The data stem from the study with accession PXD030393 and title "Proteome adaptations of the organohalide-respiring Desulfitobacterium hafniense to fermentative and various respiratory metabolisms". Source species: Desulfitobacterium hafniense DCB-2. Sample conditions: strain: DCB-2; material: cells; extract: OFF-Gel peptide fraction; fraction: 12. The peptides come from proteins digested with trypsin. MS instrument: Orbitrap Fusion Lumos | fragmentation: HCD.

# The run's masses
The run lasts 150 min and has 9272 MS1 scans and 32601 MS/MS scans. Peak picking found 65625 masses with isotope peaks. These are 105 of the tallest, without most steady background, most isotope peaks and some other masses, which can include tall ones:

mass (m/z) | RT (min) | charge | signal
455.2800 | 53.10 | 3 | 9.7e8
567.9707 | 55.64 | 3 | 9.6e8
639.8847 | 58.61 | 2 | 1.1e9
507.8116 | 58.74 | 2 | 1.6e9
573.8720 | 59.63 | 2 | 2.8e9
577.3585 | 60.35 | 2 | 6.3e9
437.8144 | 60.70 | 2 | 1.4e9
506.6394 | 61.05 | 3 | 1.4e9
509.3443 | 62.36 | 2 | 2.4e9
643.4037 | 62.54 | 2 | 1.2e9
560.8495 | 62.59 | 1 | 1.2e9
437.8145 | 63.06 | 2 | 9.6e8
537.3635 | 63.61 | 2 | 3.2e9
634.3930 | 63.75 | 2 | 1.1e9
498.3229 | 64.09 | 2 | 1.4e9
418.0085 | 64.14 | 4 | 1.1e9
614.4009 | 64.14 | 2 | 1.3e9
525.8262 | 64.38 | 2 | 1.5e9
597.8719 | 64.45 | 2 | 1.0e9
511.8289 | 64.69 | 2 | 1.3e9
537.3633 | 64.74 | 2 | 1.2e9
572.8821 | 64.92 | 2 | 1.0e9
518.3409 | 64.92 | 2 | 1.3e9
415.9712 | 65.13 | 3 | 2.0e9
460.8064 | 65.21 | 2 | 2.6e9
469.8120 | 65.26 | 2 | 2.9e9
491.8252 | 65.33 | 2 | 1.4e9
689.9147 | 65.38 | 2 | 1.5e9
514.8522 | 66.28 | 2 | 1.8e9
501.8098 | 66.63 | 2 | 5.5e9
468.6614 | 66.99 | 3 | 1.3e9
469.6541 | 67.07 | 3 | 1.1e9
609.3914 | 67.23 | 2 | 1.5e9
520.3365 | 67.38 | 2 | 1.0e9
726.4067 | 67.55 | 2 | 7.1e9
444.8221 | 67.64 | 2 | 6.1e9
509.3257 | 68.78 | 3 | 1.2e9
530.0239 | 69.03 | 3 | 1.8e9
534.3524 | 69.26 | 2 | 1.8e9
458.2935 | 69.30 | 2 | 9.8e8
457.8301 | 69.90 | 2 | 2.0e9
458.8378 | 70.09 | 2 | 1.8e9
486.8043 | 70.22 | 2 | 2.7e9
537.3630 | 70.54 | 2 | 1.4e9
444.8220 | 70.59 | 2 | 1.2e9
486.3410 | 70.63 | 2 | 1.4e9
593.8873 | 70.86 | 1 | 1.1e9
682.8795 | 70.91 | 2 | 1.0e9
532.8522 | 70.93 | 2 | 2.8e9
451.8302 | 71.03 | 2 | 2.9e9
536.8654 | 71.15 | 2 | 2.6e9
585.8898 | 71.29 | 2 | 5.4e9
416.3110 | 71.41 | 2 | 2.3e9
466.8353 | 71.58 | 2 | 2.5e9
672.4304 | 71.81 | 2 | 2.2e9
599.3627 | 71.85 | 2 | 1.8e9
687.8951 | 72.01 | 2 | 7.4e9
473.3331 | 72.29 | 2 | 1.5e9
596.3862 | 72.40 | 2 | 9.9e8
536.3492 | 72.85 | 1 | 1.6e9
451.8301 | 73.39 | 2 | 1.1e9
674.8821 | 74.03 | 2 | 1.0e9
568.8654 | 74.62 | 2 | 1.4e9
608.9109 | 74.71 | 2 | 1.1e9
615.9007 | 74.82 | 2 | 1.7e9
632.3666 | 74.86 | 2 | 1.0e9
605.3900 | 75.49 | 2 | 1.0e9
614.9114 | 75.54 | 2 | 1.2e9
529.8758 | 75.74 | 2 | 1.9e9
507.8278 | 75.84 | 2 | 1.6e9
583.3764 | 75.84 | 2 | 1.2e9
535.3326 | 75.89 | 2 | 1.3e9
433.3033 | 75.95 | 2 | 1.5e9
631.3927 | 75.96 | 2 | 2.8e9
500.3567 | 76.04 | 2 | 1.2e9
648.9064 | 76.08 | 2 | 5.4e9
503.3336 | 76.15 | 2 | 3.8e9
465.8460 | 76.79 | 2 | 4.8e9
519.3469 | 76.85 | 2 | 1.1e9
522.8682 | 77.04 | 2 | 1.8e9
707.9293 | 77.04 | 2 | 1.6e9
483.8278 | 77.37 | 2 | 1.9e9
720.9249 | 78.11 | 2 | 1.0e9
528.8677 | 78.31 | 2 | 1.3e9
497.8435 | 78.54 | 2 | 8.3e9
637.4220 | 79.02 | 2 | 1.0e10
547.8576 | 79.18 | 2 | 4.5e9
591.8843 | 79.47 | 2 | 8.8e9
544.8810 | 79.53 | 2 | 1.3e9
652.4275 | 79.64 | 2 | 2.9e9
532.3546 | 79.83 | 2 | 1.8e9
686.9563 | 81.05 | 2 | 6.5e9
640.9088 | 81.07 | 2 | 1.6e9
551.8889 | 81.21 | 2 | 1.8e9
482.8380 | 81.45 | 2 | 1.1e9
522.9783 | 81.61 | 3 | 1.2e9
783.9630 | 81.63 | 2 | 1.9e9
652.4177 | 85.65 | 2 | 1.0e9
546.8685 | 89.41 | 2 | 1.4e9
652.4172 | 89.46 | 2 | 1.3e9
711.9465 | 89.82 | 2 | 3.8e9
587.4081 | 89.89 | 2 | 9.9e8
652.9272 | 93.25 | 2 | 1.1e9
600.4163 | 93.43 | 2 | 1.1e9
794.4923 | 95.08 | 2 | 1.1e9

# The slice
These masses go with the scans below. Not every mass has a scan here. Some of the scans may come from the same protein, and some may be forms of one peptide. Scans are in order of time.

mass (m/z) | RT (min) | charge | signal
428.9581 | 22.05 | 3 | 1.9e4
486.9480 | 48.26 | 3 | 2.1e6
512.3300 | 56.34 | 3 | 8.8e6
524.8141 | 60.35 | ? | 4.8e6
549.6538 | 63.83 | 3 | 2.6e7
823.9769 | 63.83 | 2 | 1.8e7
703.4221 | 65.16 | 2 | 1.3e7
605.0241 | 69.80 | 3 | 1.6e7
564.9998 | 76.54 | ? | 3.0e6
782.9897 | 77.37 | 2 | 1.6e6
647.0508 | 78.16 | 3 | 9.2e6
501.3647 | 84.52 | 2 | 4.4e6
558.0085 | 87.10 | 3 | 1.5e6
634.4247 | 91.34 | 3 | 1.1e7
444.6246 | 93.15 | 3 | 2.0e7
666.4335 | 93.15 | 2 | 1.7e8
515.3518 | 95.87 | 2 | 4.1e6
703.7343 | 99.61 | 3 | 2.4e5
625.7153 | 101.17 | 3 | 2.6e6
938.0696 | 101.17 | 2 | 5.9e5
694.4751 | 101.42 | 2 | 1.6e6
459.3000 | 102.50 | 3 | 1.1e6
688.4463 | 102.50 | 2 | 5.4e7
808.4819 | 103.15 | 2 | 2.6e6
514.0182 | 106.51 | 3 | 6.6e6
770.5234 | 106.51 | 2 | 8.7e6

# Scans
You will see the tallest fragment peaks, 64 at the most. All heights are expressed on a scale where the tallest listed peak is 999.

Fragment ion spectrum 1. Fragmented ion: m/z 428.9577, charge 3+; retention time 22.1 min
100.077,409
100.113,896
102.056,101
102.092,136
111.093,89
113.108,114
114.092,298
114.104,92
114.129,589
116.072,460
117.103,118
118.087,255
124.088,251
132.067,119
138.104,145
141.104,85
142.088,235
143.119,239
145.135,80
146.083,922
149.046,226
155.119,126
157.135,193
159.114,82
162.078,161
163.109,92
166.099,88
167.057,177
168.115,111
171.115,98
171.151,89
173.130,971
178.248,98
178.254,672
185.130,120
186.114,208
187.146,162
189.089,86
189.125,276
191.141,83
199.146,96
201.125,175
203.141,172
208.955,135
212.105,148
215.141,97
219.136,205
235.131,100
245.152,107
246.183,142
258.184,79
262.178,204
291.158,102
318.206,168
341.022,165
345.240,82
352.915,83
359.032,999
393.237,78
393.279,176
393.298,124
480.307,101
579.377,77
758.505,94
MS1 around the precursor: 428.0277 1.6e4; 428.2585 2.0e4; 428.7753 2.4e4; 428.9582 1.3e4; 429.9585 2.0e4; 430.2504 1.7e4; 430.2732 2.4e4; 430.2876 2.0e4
What each peak is: no assignments
Ranked matches: unknown

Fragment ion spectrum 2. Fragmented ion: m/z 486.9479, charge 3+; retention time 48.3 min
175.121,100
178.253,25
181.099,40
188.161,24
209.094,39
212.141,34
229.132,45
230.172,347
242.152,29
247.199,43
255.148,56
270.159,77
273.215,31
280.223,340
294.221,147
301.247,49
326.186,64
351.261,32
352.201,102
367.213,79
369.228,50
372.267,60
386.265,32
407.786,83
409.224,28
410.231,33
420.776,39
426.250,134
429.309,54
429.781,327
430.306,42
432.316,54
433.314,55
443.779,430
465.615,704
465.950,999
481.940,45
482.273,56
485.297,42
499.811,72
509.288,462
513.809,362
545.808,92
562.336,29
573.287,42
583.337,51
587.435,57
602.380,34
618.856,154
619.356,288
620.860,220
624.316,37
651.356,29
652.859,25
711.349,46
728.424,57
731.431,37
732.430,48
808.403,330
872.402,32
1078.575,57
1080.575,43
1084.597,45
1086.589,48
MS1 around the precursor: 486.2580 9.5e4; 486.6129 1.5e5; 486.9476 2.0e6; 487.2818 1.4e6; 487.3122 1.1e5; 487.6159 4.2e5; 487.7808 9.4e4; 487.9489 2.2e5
What each peak is:
ion	m/z
y1	175.121
tag ion	230.172
y2-NH3	255.148
b1++	294.221
y3-NH3	352.201
y3	369.228
b3++	386.265
y4-NH3	409.224
y4	426.250
b4++	443.779
parent-CH4SO+++	465.615
parent-CH4SO+++ isotope	465.950
y5-CH4SO	509.288
b6++	545.808
y5	573.287
b1	587.435
y6-CH4SO	624.316
y7-CH4SO	711.349
y8-CH4SO	808.403
y8	872.402
Ranked matches: {"(tmt)-K(tmt)PSDM(ox)GPPR": "firm"}
Source protein: Transcriptional regulator, PadR-like family (Dhaf_1680, B8FPR2)

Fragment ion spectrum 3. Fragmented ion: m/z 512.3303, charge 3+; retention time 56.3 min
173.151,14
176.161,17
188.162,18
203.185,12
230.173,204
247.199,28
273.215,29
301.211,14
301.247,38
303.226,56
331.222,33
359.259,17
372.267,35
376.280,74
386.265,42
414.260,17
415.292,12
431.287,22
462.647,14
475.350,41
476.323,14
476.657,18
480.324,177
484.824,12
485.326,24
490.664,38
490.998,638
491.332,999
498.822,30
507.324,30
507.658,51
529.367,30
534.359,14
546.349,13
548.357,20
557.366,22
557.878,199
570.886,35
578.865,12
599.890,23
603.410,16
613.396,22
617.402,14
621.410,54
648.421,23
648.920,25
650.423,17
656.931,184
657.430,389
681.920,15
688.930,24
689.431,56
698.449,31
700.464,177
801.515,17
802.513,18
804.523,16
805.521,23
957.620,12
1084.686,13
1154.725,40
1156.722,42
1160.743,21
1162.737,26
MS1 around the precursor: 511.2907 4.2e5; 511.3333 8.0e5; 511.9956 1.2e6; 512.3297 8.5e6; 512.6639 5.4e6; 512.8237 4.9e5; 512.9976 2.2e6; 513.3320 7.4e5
What each peak is:
ion	m/z
tag ion	230.173
a1	303.226
b1	331.222
y1	376.280
b2-CH4SO	414.260
y2	475.350
parent-CH4SO+++	490.998
parent-CH4SO+++ isotope	491.332
y5++	529.367
y3	603.410
y4	700.464
Ranked matches: {"(tmt)-TM(ox)K(tmt)PQVK(tmt)": "good"}
Source protein: DNA polymerase III subunit delta (Dhaf_4316, B8FUQ1)

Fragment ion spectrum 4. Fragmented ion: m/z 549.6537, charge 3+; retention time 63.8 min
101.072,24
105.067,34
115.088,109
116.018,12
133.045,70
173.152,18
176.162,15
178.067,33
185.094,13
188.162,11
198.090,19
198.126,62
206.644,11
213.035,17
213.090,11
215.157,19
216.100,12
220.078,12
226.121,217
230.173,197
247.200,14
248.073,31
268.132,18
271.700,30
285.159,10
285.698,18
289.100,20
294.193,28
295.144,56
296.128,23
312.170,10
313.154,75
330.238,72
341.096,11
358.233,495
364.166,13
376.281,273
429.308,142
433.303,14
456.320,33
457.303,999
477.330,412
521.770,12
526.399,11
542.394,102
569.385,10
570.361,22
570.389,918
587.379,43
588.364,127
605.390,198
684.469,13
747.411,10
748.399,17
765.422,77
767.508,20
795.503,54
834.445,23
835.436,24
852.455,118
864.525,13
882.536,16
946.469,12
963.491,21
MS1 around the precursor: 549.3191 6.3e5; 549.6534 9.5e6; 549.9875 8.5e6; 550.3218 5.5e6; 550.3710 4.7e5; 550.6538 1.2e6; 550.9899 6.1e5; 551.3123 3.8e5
What each peak is:
ion	m/z
immonium Q	101.072
immonium C(cam)	133.045
int QS-H2O	198.090
int PQ-CO	198.126
int QS	216.100
int SC(cam)-CO	220.078
int PQ	226.121
tag ion	230.173
int SC(cam)	248.073
int C(cam)Q	289.100
y3-H2O++	294.193
int PQS-H2O	295.144
int PQS	313.154
a1	330.238
b1	358.233
y1	376.281
a2	429.308
b2	457.303
y2	477.330
a3	542.394
b3	570.389
y3-H2O	587.379
y3-NH3	588.364
y3	605.390
y4-H2O	747.411
y4-NH3	748.399
y4	765.422
a5	767.508
b5	795.503
y5-H2O	834.445
y5-NH3	835.436
y5	852.455
b6-H2O	864.525
b6	882.536
y6-NH3	963.491
Ranked matches: {"(tmt)-QVIPQSC(cam)QTK(tmt)": "firm"}
Source protein: Beta sliding clamp (Dhaf_0002, B8FXW7)

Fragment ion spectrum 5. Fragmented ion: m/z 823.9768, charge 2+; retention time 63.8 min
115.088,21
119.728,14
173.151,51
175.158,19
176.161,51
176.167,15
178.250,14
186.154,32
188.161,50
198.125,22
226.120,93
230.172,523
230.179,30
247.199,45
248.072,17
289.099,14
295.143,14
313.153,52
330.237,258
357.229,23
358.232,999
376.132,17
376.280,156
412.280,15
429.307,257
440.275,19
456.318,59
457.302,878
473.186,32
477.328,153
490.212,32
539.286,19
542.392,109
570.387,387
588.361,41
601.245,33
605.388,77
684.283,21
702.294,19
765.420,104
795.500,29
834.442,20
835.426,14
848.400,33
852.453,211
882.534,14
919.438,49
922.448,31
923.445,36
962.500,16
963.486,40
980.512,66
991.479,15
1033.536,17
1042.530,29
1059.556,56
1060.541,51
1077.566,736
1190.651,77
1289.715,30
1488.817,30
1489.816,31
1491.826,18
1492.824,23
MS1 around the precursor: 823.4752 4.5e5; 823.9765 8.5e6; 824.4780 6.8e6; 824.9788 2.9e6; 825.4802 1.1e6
Same neutral mass as scan 4, in a different charge state and at about the same time. Shared peaks include that scan's b3, b5, b6, y1, y2, y3, y4 and y5.
What each peak is:
ion	m/z
int PQ-CO	198.125
int PQ	226.120
tag ion	230.172
int SC(cam)	248.072
int C(cam)Q	289.099
int PQS-H2O	295.143
int PQS	313.153
a1	330.237
b1	358.232
int QSC(cam)	376.132
y1	376.280
a2	429.307
b2-NH3	440.275
b2	457.302
int PQSC(cam)	473.186
y2	477.328
y7++	539.286
a3	542.392
b3	570.387
y3-NH3	588.361
int PQSC(cam)Q	601.245
y3	605.388
int PQSC(cam)QT	702.294
y4	765.420
b5	795.500
y5-H2O	834.442
y5-NH3	835.426
y5	852.453
b6	882.534
y6-H2O	962.500
y6-NH3	963.486
y6	980.512
y7-H2O	1059.556
y7-NH3	1060.541
y7	1077.566
y8	1190.651
y9	1289.715
Ranked matches: {"(tmt)-QVIPQSC(cam)QTK(tmt)": "firm"}
Source protein: Beta sliding clamp (Dhaf_0002, B8FXW7)

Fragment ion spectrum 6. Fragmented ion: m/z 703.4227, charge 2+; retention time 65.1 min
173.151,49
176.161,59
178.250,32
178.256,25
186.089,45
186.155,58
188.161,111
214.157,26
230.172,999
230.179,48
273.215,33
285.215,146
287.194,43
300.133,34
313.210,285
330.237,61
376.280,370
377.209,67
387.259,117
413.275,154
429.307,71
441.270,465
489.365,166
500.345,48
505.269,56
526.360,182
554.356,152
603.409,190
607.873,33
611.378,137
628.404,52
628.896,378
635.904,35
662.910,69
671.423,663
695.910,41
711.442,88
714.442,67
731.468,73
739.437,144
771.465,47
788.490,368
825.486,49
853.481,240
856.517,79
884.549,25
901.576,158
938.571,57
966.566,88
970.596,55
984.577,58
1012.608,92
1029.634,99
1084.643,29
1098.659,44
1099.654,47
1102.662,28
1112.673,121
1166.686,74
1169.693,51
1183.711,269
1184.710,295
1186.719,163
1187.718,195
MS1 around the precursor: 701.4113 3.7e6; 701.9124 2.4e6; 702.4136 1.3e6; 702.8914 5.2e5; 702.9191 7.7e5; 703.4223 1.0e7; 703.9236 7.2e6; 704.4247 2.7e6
What each peak is:
ion	m/z
tag ion	230.172
int GQN	300.133
y1	376.280
b1	377.209
b2-CH4SO	441.270
y2	489.365
b2	505.269
b3-CH4SO	554.356
y3	603.409
b4-CH4SO	611.378
parent-CH4SO++	671.423
y4-NH3	714.442
y4	731.468
b5-CH4SO	739.437
y5-NH3	771.465
y5	788.490
b6-CH4SO	853.481
y6-NH3	884.549
y6	901.576
b7-CH4SO	966.566
y7-NH3	1012.608
y7	1029.634
Ranked matches: {"(tmt)-M(ox)QIGQNLK(tmt)": "firm"}
Source protein: DUF1232 domain-containing protein (Dhaf_0867, B8FX44)

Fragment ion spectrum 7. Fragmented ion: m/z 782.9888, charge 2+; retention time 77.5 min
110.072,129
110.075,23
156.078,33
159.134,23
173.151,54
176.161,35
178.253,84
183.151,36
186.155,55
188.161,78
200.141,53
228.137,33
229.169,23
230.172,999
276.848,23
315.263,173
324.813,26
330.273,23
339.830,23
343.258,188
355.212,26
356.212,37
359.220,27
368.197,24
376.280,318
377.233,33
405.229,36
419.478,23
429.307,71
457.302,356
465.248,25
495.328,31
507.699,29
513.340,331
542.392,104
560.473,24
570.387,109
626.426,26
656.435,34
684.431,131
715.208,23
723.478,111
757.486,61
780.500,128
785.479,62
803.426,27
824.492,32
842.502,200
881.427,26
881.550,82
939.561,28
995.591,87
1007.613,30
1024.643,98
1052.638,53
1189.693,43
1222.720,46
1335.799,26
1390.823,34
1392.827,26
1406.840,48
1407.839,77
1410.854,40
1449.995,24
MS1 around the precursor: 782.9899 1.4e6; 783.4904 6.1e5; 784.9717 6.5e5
What each peak is:
ion	m/z
immonium H	110.072
int NI-CO	200.141
int NI	228.137
tag ion	230.172
a1	315.263
b1	343.258
y1	376.280
int GPIH	405.229
a2	429.307
b2	457.302
y2-H2O	495.328
y2	513.340
a3	542.392
b3	570.387
y3	626.426
a4	656.435
b4	684.431
y4	723.478
a5	757.486
y5	780.500
b5	785.479
b6-H2O	824.492
b6	842.502
y6	881.550
b7	939.561
y7	995.591
a8	1024.643
b8	1052.638
b9	1189.693
y9	1222.720
Ranked matches: {"(tmt)-LNINTGPIHK(tmt)": "firm"}
Source protein: DUF1232 domain-containing protein (Dhaf_0867, B8FX44)

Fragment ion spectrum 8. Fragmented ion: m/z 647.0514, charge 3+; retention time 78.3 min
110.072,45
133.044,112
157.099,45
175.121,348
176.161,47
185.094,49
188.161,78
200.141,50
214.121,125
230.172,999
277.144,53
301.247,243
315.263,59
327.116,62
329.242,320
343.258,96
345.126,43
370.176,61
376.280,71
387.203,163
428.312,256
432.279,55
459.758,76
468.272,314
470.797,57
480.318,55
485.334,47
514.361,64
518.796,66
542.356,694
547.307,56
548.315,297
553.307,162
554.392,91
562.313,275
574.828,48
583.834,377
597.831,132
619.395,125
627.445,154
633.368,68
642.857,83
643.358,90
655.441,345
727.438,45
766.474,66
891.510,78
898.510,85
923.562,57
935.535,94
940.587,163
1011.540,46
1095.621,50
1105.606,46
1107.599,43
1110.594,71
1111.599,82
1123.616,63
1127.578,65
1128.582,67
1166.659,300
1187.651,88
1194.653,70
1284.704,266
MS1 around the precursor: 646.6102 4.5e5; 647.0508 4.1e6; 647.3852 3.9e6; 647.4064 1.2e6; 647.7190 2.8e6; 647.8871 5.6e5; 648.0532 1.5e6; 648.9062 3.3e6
What each peak is:
ion	m/z
immonium C(cam)	133.044
y1	175.121
tag ion	230.172
a1	301.247
int PSC(cam)-H2O	327.116
b1	329.242
int PSC(cam)	345.126
y3-NH3	370.176
y3	387.203
b2	428.312
y6++	470.797
a3	514.361
b3	542.356
int PVK(tmt)	554.392
a4	627.445
y9++	642.857
y9++ isotope	643.358
b4	655.441
y4-NH3	727.438
int PVK(tmt)PD	766.474
int PSC(cam)PVK(tmt)	898.510
y6-NH3	923.562
y6	940.587
y8	1187.651
y9	1284.704
Ranked matches: {"(tmt)-VVNLPSC(cam)PVK(tmt)PDR": "firm"}
Source protein: Hydrogenase (NiFe) small subunit HydA (Dhaf_3271, B8G2D9)

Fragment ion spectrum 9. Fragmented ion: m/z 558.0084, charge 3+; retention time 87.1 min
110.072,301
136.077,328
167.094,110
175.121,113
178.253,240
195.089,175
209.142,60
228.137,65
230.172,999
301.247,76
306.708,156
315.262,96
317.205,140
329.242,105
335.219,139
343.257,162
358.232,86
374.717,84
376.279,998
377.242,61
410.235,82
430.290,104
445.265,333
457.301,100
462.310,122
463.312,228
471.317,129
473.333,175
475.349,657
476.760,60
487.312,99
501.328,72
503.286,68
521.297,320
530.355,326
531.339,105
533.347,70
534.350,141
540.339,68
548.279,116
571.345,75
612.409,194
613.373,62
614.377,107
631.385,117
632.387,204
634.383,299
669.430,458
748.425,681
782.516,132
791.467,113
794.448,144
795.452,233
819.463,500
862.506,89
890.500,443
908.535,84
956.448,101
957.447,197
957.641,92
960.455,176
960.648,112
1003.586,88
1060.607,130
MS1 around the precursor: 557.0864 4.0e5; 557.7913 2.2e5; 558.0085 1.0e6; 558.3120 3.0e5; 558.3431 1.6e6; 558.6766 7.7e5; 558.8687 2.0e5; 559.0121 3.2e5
What each peak is:
ion	m/z
immonium H	110.072
int GH-CO	167.094
int GH	195.089
int LN	228.137
tag ion	230.172
y3++	306.708
y4++	335.219
y1	376.279
b1	377.242
y2	475.349
b3-H2O	503.286
b3	521.297
y3	612.409
b4	634.383
y4	669.430
b5	748.425
y5	782.516
a6	791.467
b6	819.463
a7	862.506
b7	890.500
b8	1003.586
b9	1060.607
Ranked matches: {"(tmt)-FGSLNAAIGHVK(tmt)": "firm"}
Source protein: Cobalamin synthesis protein P47K (Dhaf_1916, B8FR41)

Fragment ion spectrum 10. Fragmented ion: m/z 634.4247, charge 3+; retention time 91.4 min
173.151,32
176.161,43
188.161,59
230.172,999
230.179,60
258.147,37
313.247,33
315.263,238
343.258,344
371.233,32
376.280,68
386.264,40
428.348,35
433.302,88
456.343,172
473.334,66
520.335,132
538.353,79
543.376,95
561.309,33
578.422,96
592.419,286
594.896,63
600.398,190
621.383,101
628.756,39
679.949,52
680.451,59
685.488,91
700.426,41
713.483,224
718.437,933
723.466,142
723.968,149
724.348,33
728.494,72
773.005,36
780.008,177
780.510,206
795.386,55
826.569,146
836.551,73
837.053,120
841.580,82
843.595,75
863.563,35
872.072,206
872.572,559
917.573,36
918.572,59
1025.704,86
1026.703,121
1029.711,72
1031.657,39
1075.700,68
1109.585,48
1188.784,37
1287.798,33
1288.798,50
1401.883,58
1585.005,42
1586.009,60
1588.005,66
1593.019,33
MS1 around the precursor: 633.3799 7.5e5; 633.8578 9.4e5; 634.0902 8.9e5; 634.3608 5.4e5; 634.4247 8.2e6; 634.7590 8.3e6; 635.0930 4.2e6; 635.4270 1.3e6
What each peak is:
ion	m/z
tag ion	230.172
int ISG	258.147
a1	315.263
b1	343.258
int ISGI	371.233
y1	376.280
a2	428.348
y2	433.302
b2	456.343
y3	520.335
y6++	538.353
b3	543.376
b7++	592.419
y7++	594.896
b4	600.398
y4	621.383
y9++	679.949
y9++ isotope	680.451
a5	685.488
y5-H2O	700.426
b5	713.483
y5	718.437
y10++	723.466
y10++ isotope	723.968
y11++	780.008
y11++ isotope	780.510
b6	826.569
y6	1075.700
y7	1188.784
Ranked matches: {"(tmt)-IISGILK(tmt)PTSGK(tmt)": "firm"}
Source protein: ABC transporter related (Dhaf_4465, B8FVR6)

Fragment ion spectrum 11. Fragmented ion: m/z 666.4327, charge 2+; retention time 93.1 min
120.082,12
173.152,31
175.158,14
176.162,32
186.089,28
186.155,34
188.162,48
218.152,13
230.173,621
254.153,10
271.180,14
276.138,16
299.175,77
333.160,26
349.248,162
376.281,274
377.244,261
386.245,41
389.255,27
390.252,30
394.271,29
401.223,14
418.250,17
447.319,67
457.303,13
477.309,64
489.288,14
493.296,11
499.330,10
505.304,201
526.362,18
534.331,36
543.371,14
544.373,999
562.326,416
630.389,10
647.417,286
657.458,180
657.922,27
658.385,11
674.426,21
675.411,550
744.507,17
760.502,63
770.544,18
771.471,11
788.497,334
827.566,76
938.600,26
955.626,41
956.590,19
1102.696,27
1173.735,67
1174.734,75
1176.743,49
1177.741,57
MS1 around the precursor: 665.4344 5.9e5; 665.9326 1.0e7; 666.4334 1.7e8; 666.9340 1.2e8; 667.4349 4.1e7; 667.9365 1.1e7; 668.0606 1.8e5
What each peak is:
ion	m/z
immonium F	120.082
int QG	186.089
tag ion	230.173
int QGI	299.175
a1	349.248
y1	376.281
b1	377.244
y2	447.319
a2	477.309
b2	505.304
y3-H2O	526.362
a3	534.331
y3	544.373
b3	562.326
a4	647.417
y4	657.458
parent-NH3++	657.922
b4-NH3	658.385
b4	675.411
a5	760.502
y5	770.544
b5-NH3	771.471
b5	788.497
y6	827.566
y7-NH3	938.600
y7	955.626
b7	956.590
Ranked matches: {"(tmt)-FQGIIPAK(tmt)": "firm"}
Source protein: Beta sliding clamp (Dhaf_0002, B8FXW7)

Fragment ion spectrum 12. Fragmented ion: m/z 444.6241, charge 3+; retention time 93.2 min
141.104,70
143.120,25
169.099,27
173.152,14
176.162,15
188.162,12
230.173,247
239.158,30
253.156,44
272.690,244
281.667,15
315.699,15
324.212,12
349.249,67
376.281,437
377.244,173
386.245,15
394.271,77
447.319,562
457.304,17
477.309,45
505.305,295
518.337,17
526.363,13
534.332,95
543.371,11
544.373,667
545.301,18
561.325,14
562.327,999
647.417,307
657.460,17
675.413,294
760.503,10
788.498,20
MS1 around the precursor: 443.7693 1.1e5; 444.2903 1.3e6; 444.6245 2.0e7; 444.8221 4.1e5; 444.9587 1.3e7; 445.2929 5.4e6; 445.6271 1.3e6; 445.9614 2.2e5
Same neutral mass as scan 11, at another charge and at about the same time. Shared peaks include scan 11's b2, b3, b4, b5, y1, y2, y3 and y4.
What each peak is:
ion	m/z
int PA-CO	141.104
int PA	169.099
tag ion	230.173
y3++	272.690
a1	349.249
y1	376.281
b1	377.244
y2	447.319
a2	477.309
b2	505.305
y3-H2O	526.363
a3	534.332
y3	544.373
b3-NH3	545.301
b3	562.327
a4	647.417
y4	657.460
b4	675.413
a5	760.503
b5	788.498
Ranked matches: {"(tmt)-FQGIIPAK(tmt)": "firm"}
Source protein: Beta sliding clamp (Dhaf_0002, B8FXW7)

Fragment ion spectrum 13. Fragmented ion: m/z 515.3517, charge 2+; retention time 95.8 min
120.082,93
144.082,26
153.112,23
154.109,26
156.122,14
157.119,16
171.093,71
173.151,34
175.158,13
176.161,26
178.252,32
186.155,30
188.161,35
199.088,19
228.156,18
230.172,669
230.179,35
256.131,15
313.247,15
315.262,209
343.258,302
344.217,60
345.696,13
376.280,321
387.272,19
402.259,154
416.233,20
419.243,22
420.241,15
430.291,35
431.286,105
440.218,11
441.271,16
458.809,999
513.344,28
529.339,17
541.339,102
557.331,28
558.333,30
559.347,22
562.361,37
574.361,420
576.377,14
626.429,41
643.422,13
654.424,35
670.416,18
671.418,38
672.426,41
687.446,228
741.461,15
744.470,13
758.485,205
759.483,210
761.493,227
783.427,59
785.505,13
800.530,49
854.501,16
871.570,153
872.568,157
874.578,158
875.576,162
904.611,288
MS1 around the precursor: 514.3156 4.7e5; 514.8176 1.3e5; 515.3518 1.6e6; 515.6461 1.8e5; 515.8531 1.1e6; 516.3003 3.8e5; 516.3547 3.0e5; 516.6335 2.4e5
What each peak is: no assignments
Ranked matches: not identified

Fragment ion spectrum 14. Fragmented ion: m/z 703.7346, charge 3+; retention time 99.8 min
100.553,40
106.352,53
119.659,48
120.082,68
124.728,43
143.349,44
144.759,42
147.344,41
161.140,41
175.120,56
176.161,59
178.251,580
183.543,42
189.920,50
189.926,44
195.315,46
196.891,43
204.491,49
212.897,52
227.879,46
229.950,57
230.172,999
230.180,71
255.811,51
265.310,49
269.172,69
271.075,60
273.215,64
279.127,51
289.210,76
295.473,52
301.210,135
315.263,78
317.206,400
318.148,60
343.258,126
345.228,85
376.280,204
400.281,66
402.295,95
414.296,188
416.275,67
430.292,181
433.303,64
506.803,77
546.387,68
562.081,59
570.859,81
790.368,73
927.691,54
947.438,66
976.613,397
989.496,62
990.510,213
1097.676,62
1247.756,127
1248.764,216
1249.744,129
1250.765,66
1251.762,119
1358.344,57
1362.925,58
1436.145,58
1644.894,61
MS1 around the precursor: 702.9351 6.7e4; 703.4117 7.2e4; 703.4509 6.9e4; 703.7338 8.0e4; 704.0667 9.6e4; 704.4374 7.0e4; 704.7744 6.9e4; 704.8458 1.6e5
What each peak is: no assignments
Ranked matches: none found

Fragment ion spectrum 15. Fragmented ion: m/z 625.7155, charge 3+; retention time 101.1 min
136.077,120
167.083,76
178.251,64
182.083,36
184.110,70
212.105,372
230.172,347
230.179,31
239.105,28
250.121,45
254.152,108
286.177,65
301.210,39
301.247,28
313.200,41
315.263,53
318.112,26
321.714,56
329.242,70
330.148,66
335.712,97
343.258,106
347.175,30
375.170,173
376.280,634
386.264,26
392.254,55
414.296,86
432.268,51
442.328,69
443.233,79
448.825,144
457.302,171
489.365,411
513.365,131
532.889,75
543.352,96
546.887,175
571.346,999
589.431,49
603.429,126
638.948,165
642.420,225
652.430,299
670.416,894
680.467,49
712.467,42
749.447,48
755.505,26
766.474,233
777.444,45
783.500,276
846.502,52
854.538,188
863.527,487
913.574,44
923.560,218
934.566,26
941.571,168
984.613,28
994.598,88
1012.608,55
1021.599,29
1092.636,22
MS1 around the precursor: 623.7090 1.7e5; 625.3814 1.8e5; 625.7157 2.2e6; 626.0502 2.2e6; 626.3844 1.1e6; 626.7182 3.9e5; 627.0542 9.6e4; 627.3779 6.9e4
What each peak is:
ion	m/z
immonium Y	136.077
int PN-CO	184.110
int PN	212.105
tag ion	230.172
a1	315.263
b1	343.258
int PNY	375.170
y1	376.280
y5++	432.268
b2	457.302
y2	489.365
a3	543.352
b3	571.346
a4	642.420
y3	652.430
b4	670.416
y4-NH3	749.447
a5	755.505
y4	766.474
b5	783.500
y5-NH3	846.502
b6	854.538
y5	863.527
a7	913.574
b7-H2O	923.560
y6	934.566
b7	941.571
a8	984.613
b8-H2O	994.598
b8	1012.608
y7	1021.599
y8	1092.636
Ranked matches: {"(tmt)-INNVLASAPNYIK(tmt)": "firm"}
Source protein: OmpA/MotB domain protein (Dhaf_4200, B8FTW5)

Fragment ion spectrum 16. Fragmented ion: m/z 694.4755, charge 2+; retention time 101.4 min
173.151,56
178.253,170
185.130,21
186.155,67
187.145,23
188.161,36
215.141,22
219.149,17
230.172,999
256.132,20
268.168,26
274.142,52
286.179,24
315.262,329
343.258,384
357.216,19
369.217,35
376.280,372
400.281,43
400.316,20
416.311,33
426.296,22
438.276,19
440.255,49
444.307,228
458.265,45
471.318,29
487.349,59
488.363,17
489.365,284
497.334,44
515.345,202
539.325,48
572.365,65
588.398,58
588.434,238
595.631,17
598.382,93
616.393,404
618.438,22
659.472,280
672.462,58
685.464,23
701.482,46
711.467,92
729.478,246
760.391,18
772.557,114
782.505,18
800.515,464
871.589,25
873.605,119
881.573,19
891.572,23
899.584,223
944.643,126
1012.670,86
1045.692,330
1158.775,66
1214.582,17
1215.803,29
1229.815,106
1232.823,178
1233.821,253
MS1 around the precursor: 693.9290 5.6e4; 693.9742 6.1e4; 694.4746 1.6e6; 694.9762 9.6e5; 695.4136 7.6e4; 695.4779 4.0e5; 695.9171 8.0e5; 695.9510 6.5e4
What each peak is:
ion	m/z
int IA	185.130
int TI-CO	187.145
int TI	215.141
tag ion	230.172
int TAT-H2O	256.132
int ATI-H2O	268.168
int TAT	274.142
int ATI	286.179
a1	315.262
b1	343.258
int ATIA	357.216
y1	376.280
a2	416.311
b2-H2O	426.296
b2	444.307
a3	487.349
y2	489.365
b3-H2O	497.334
b3	515.345
a4	588.398
y3	588.434
b4-H2O	598.382
b4	616.393
y4	659.472
parent-H2O++	685.464
a5	701.482
b5-H2O	711.467
b5	729.478
y5	772.557
b6-H2O	782.505
b6	800.515
a7	871.589
y6	873.605
b7-H2O	881.573
b7	899.584
y7	944.643
b8	1012.670
y8	1045.692
Ranked matches: {"(tmt)-ITATIAVLK(tmt)": "firm"}
Source protein: Cobalamin synthesis protein P47K (Dhaf_1916, B8FR41)

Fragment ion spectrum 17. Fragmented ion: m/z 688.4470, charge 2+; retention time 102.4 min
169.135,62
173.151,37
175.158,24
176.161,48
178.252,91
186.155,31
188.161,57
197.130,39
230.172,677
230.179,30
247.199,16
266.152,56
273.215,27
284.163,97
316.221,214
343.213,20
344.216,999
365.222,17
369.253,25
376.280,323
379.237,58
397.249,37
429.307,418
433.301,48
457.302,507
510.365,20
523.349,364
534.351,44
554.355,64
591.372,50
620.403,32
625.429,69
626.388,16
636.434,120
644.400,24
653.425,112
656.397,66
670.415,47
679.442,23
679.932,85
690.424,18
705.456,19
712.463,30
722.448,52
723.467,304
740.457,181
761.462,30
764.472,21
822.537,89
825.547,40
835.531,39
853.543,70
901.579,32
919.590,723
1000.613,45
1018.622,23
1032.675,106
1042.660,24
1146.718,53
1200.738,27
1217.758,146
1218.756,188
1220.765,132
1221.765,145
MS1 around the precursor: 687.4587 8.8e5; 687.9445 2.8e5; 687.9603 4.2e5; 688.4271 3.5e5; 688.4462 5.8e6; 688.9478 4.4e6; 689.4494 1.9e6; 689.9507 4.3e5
What each peak is:
ion	m/z
int PV-CO	169.135
int PV	197.130
tag ion	230.172
int PVS-H2O	266.152
int PVS	284.163
a1	316.221
b1	344.216
y1	376.280
int LPVS	397.249
a2	429.307
b2	457.302
y2	523.349
b3	554.355
a4	625.429
y3	636.434
b4	653.425
parent-H2O++	679.442
parent-NH3++	679.932
y4-H2O	705.456
a5	712.463
b5-H2O	722.448
y4	723.467
b5	740.457
y5	822.537
a6	825.547
b6-H2O	835.531
b6	853.543
y6-H2O	901.579
y6	919.590
b7	1000.613
y7	1032.675
Ranked matches: {"(tmt)-NLPVSIFK(tmt)": "firm"}
Source protein: Beta sliding clamp (Dhaf_0002, B8FXW7)

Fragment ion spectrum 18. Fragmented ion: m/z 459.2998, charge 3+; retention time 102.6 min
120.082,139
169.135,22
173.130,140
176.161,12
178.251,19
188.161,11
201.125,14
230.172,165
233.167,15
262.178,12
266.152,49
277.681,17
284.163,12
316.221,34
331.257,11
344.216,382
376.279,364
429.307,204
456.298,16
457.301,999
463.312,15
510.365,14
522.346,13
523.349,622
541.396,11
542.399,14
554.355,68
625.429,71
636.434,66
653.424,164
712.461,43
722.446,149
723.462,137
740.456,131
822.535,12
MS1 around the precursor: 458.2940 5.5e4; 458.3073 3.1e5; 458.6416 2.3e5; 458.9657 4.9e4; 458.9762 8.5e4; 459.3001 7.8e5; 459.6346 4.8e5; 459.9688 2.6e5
The same neutral mass as scan 17, in a different charge state and at about the same time. The peaks in common include scan 17's b3, b4, b5, y1, y2, y3, y4 and y5.
What each peak is:
ion	m/z
immonium F	120.082
int SI-CO	173.130
int SI	201.125
tag ion	230.172
y2++	262.178
int PVS-H2O	266.152
int PVS	284.163
a1	316.221
b1	344.216
y1	376.279
a2	429.307
b2	457.301
y2	523.349
b3	554.355
a4	625.429
y3	636.434
b4	653.424
a5	712.461
b5-H2O	722.446
y4	723.462
b5	740.456
y5	822.535
Ranked matches: {"(tmt)-NLPVSIFK(tmt)": "firm"}
Source protein: Beta sliding clamp (Dhaf_0002, B8FXW7)

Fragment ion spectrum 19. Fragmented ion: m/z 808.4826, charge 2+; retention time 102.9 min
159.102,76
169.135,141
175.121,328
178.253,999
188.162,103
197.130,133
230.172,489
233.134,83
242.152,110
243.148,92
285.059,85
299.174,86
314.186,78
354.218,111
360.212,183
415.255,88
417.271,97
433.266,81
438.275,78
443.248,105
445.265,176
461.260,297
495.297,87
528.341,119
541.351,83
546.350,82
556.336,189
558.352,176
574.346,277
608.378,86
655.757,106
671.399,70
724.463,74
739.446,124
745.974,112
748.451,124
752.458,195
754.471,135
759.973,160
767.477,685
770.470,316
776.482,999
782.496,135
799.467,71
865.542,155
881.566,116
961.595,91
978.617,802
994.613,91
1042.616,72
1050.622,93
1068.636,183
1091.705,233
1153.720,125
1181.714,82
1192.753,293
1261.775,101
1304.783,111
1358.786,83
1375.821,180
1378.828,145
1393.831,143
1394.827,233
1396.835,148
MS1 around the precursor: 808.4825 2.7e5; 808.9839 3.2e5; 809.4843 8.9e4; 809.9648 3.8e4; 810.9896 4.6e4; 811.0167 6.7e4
What each peak is: no assignments
Ranked matches: unassigned

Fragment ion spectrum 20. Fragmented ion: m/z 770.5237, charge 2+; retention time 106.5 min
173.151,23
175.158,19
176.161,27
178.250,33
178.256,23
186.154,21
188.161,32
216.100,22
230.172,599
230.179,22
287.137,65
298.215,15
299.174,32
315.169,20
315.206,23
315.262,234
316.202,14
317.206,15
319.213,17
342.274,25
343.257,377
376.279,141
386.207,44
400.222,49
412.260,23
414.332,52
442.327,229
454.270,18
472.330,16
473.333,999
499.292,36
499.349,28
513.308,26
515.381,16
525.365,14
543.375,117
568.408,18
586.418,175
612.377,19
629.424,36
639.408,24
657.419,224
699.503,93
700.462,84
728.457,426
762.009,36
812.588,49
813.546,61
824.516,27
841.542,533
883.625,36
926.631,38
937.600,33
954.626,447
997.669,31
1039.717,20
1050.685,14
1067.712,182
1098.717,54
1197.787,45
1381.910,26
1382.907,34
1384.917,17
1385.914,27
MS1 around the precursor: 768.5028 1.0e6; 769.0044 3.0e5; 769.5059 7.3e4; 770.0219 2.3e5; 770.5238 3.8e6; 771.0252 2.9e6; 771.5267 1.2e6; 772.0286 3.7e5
What each peak is:
ion	m/z
int TN	216.100
tag ion	230.172
int TNA	287.137
int ALL	298.215
int NAL	299.174
int VTN	315.169
a1	315.262
b1	343.257
y1	376.279
int VTNA	386.207
int TNAL	400.222
int NALL	412.260
a2	414.332
b2	442.327
y2	473.333
a3	515.381
b3-H2O	525.365
b3	543.375
y3-H2O	568.408
y3	586.418
a4	629.424
b4-H2O	639.408
b4	657.419
y4	699.503
a5	700.462
b5	728.457
parent-NH3++	762.009
y5	812.588
a6	813.546
b6-NH3	824.516
b6	841.542
y6	883.625
a7	926.631
b7-NH3	937.600
b7	954.626
y7	997.669
a8	1039.717
b8-NH3	1050.685
b8	1067.712
y8	1098.717
y9	1197.787
Ranked matches: {"(tmt)-IVTNALLLPK(tmt)": "firm"}
Source protein: ABC transporter related (Dhaf_4465, B8FVR6)

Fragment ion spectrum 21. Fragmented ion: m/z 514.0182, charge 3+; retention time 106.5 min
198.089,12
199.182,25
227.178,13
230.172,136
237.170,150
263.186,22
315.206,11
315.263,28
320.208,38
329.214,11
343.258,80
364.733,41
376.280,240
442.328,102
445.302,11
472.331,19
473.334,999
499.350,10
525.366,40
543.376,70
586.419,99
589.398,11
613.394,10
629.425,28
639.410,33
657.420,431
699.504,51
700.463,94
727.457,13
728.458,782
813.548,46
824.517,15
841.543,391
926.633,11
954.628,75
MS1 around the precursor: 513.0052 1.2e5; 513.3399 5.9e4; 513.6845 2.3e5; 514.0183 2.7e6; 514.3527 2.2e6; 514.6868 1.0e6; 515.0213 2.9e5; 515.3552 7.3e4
Same neutral mass as scan 20, at another charge and at about the same time. Shared peaks include that scan's b4, b5, b6, b7, y1, y2, y3 and y4.
What each peak is:
ion	m/z
int LL-CO	199.182
int LL	227.178
tag ion	230.172
y2++	237.170
a1	315.263
b1	343.258
y1	376.280
b2	442.328
y2	473.334
b3-H2O	525.366
b3	543.376
y3	586.419
a4	629.425
b4-H2O	639.410
b4	657.420
y4	699.504
a5	700.463
b5	728.458
a6	813.548
b6-NH3	824.517
b6	841.543
a7	926.633
b7	954.628
Ranked matches: {"(tmt)-IVTNALLLPK(tmt)": "firm"}
Source protein: ABC transporter related (Dhaf_4465, B8FVR6)

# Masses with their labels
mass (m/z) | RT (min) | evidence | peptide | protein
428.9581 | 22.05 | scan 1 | not assigned | -
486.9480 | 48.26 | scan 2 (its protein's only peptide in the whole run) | (tmt)-K(tmt)PSDM(ox)GPPR | Transcriptional regulator, PadR-like family (B8FPR2) (rests on one peptide)
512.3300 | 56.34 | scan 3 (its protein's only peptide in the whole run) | (tmt)-TM(ox)K(tmt)PQVK(tmt) | DNA polymerase III subunit delta (B8FUQ1) (rests on one peptide)
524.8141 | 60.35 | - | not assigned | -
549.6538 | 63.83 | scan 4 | (tmt)-QVIPQSC(cam)QTK(tmt) | Beta sliding clamp (B8FXW7)
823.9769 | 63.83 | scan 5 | (tmt)-QVIPQSC(cam)QTK(tmt) | Beta sliding clamp (B8FXW7)
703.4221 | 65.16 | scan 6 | (tmt)-M(ox)QIGQNLK(tmt) | DUF1232 domain-containing protein (B8FX44)
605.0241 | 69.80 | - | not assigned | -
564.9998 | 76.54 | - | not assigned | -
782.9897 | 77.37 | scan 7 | (tmt)-LNINTGPIHK(tmt) | DUF1232 domain-containing protein (B8FX44)
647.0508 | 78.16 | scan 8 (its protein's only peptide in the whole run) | (tmt)-VVNLPSC(cam)PVK(tmt)PDR | Hydrogenase (NiFe) small subunit HydA (B8G2D9) (rests on one peptide)
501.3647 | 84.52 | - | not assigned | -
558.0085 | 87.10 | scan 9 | (tmt)-FGSLNAAIGHVK(tmt) | Cobalamin synthesis protein P47K (B8FR41)
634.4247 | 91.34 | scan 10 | (tmt)-IISGILK(tmt)PTSGK(tmt) | ABC transporter related (B8FVR6)
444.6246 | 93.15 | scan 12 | (tmt)-FQGIIPAK(tmt) | Beta sliding clamp (B8FXW7)
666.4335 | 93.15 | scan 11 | (tmt)-FQGIIPAK(tmt) | Beta sliding clamp (B8FXW7)
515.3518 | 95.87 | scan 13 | not assigned | -
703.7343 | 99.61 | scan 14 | not assigned | -
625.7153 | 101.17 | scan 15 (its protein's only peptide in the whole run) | (tmt)-INNVLASAPNYIK(tmt) | OmpA/MotB domain protein (B8FTW5) (rests on one peptide)
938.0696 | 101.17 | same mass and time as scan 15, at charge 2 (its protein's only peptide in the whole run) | (tmt)-INNVLASAPNYIK(tmt) | OmpA/MotB domain protein (B8FTW5) (rests on one peptide)
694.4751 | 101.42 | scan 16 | (tmt)-ITATIAVLK(tmt) | Cobalamin synthesis protein P47K (B8FR41)
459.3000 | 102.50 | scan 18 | (tmt)-NLPVSIFK(tmt) | Beta sliding clamp (B8FXW7)
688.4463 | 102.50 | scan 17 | (tmt)-NLPVSIFK(tmt) | Beta sliding clamp (B8FXW7)
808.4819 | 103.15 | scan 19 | not assigned | -
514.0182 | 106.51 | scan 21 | (tmt)-IVTNALLLPK(tmt) | ABC transporter related (B8FVR6)
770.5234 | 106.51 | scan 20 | (tmt)-IVTNALLLPK(tmt) | ABC transporter related (B8FVR6)

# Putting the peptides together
- Scans 4, 5, 11, 12, 17 and 18: 3 peptides of Beta sliding clamp (Dhaf_0002, B8FXW7). These scans cover residues 127-134, 190-197 and 245-254 of its 367 residues.
- Scans 6 and 7: 2 peptides of DUF1232 domain-containing protein (Dhaf_0867, B8FX44). These scans cover residues 1-8 and 46-55 of its 142 residues.
- Scans 9 and 16: 2 peptides of Cobalamin synthesis protein P47K (Dhaf_1916, B8FR41). These scans cover residues 262-273 and 337-345 of its 363 residues.
- Scans 10, 20 and 21: 2 peptides of ABC transporter related (Dhaf_4465, B8FVR6). These scans cover residues 76-87 and 466-475 of its 649 residues.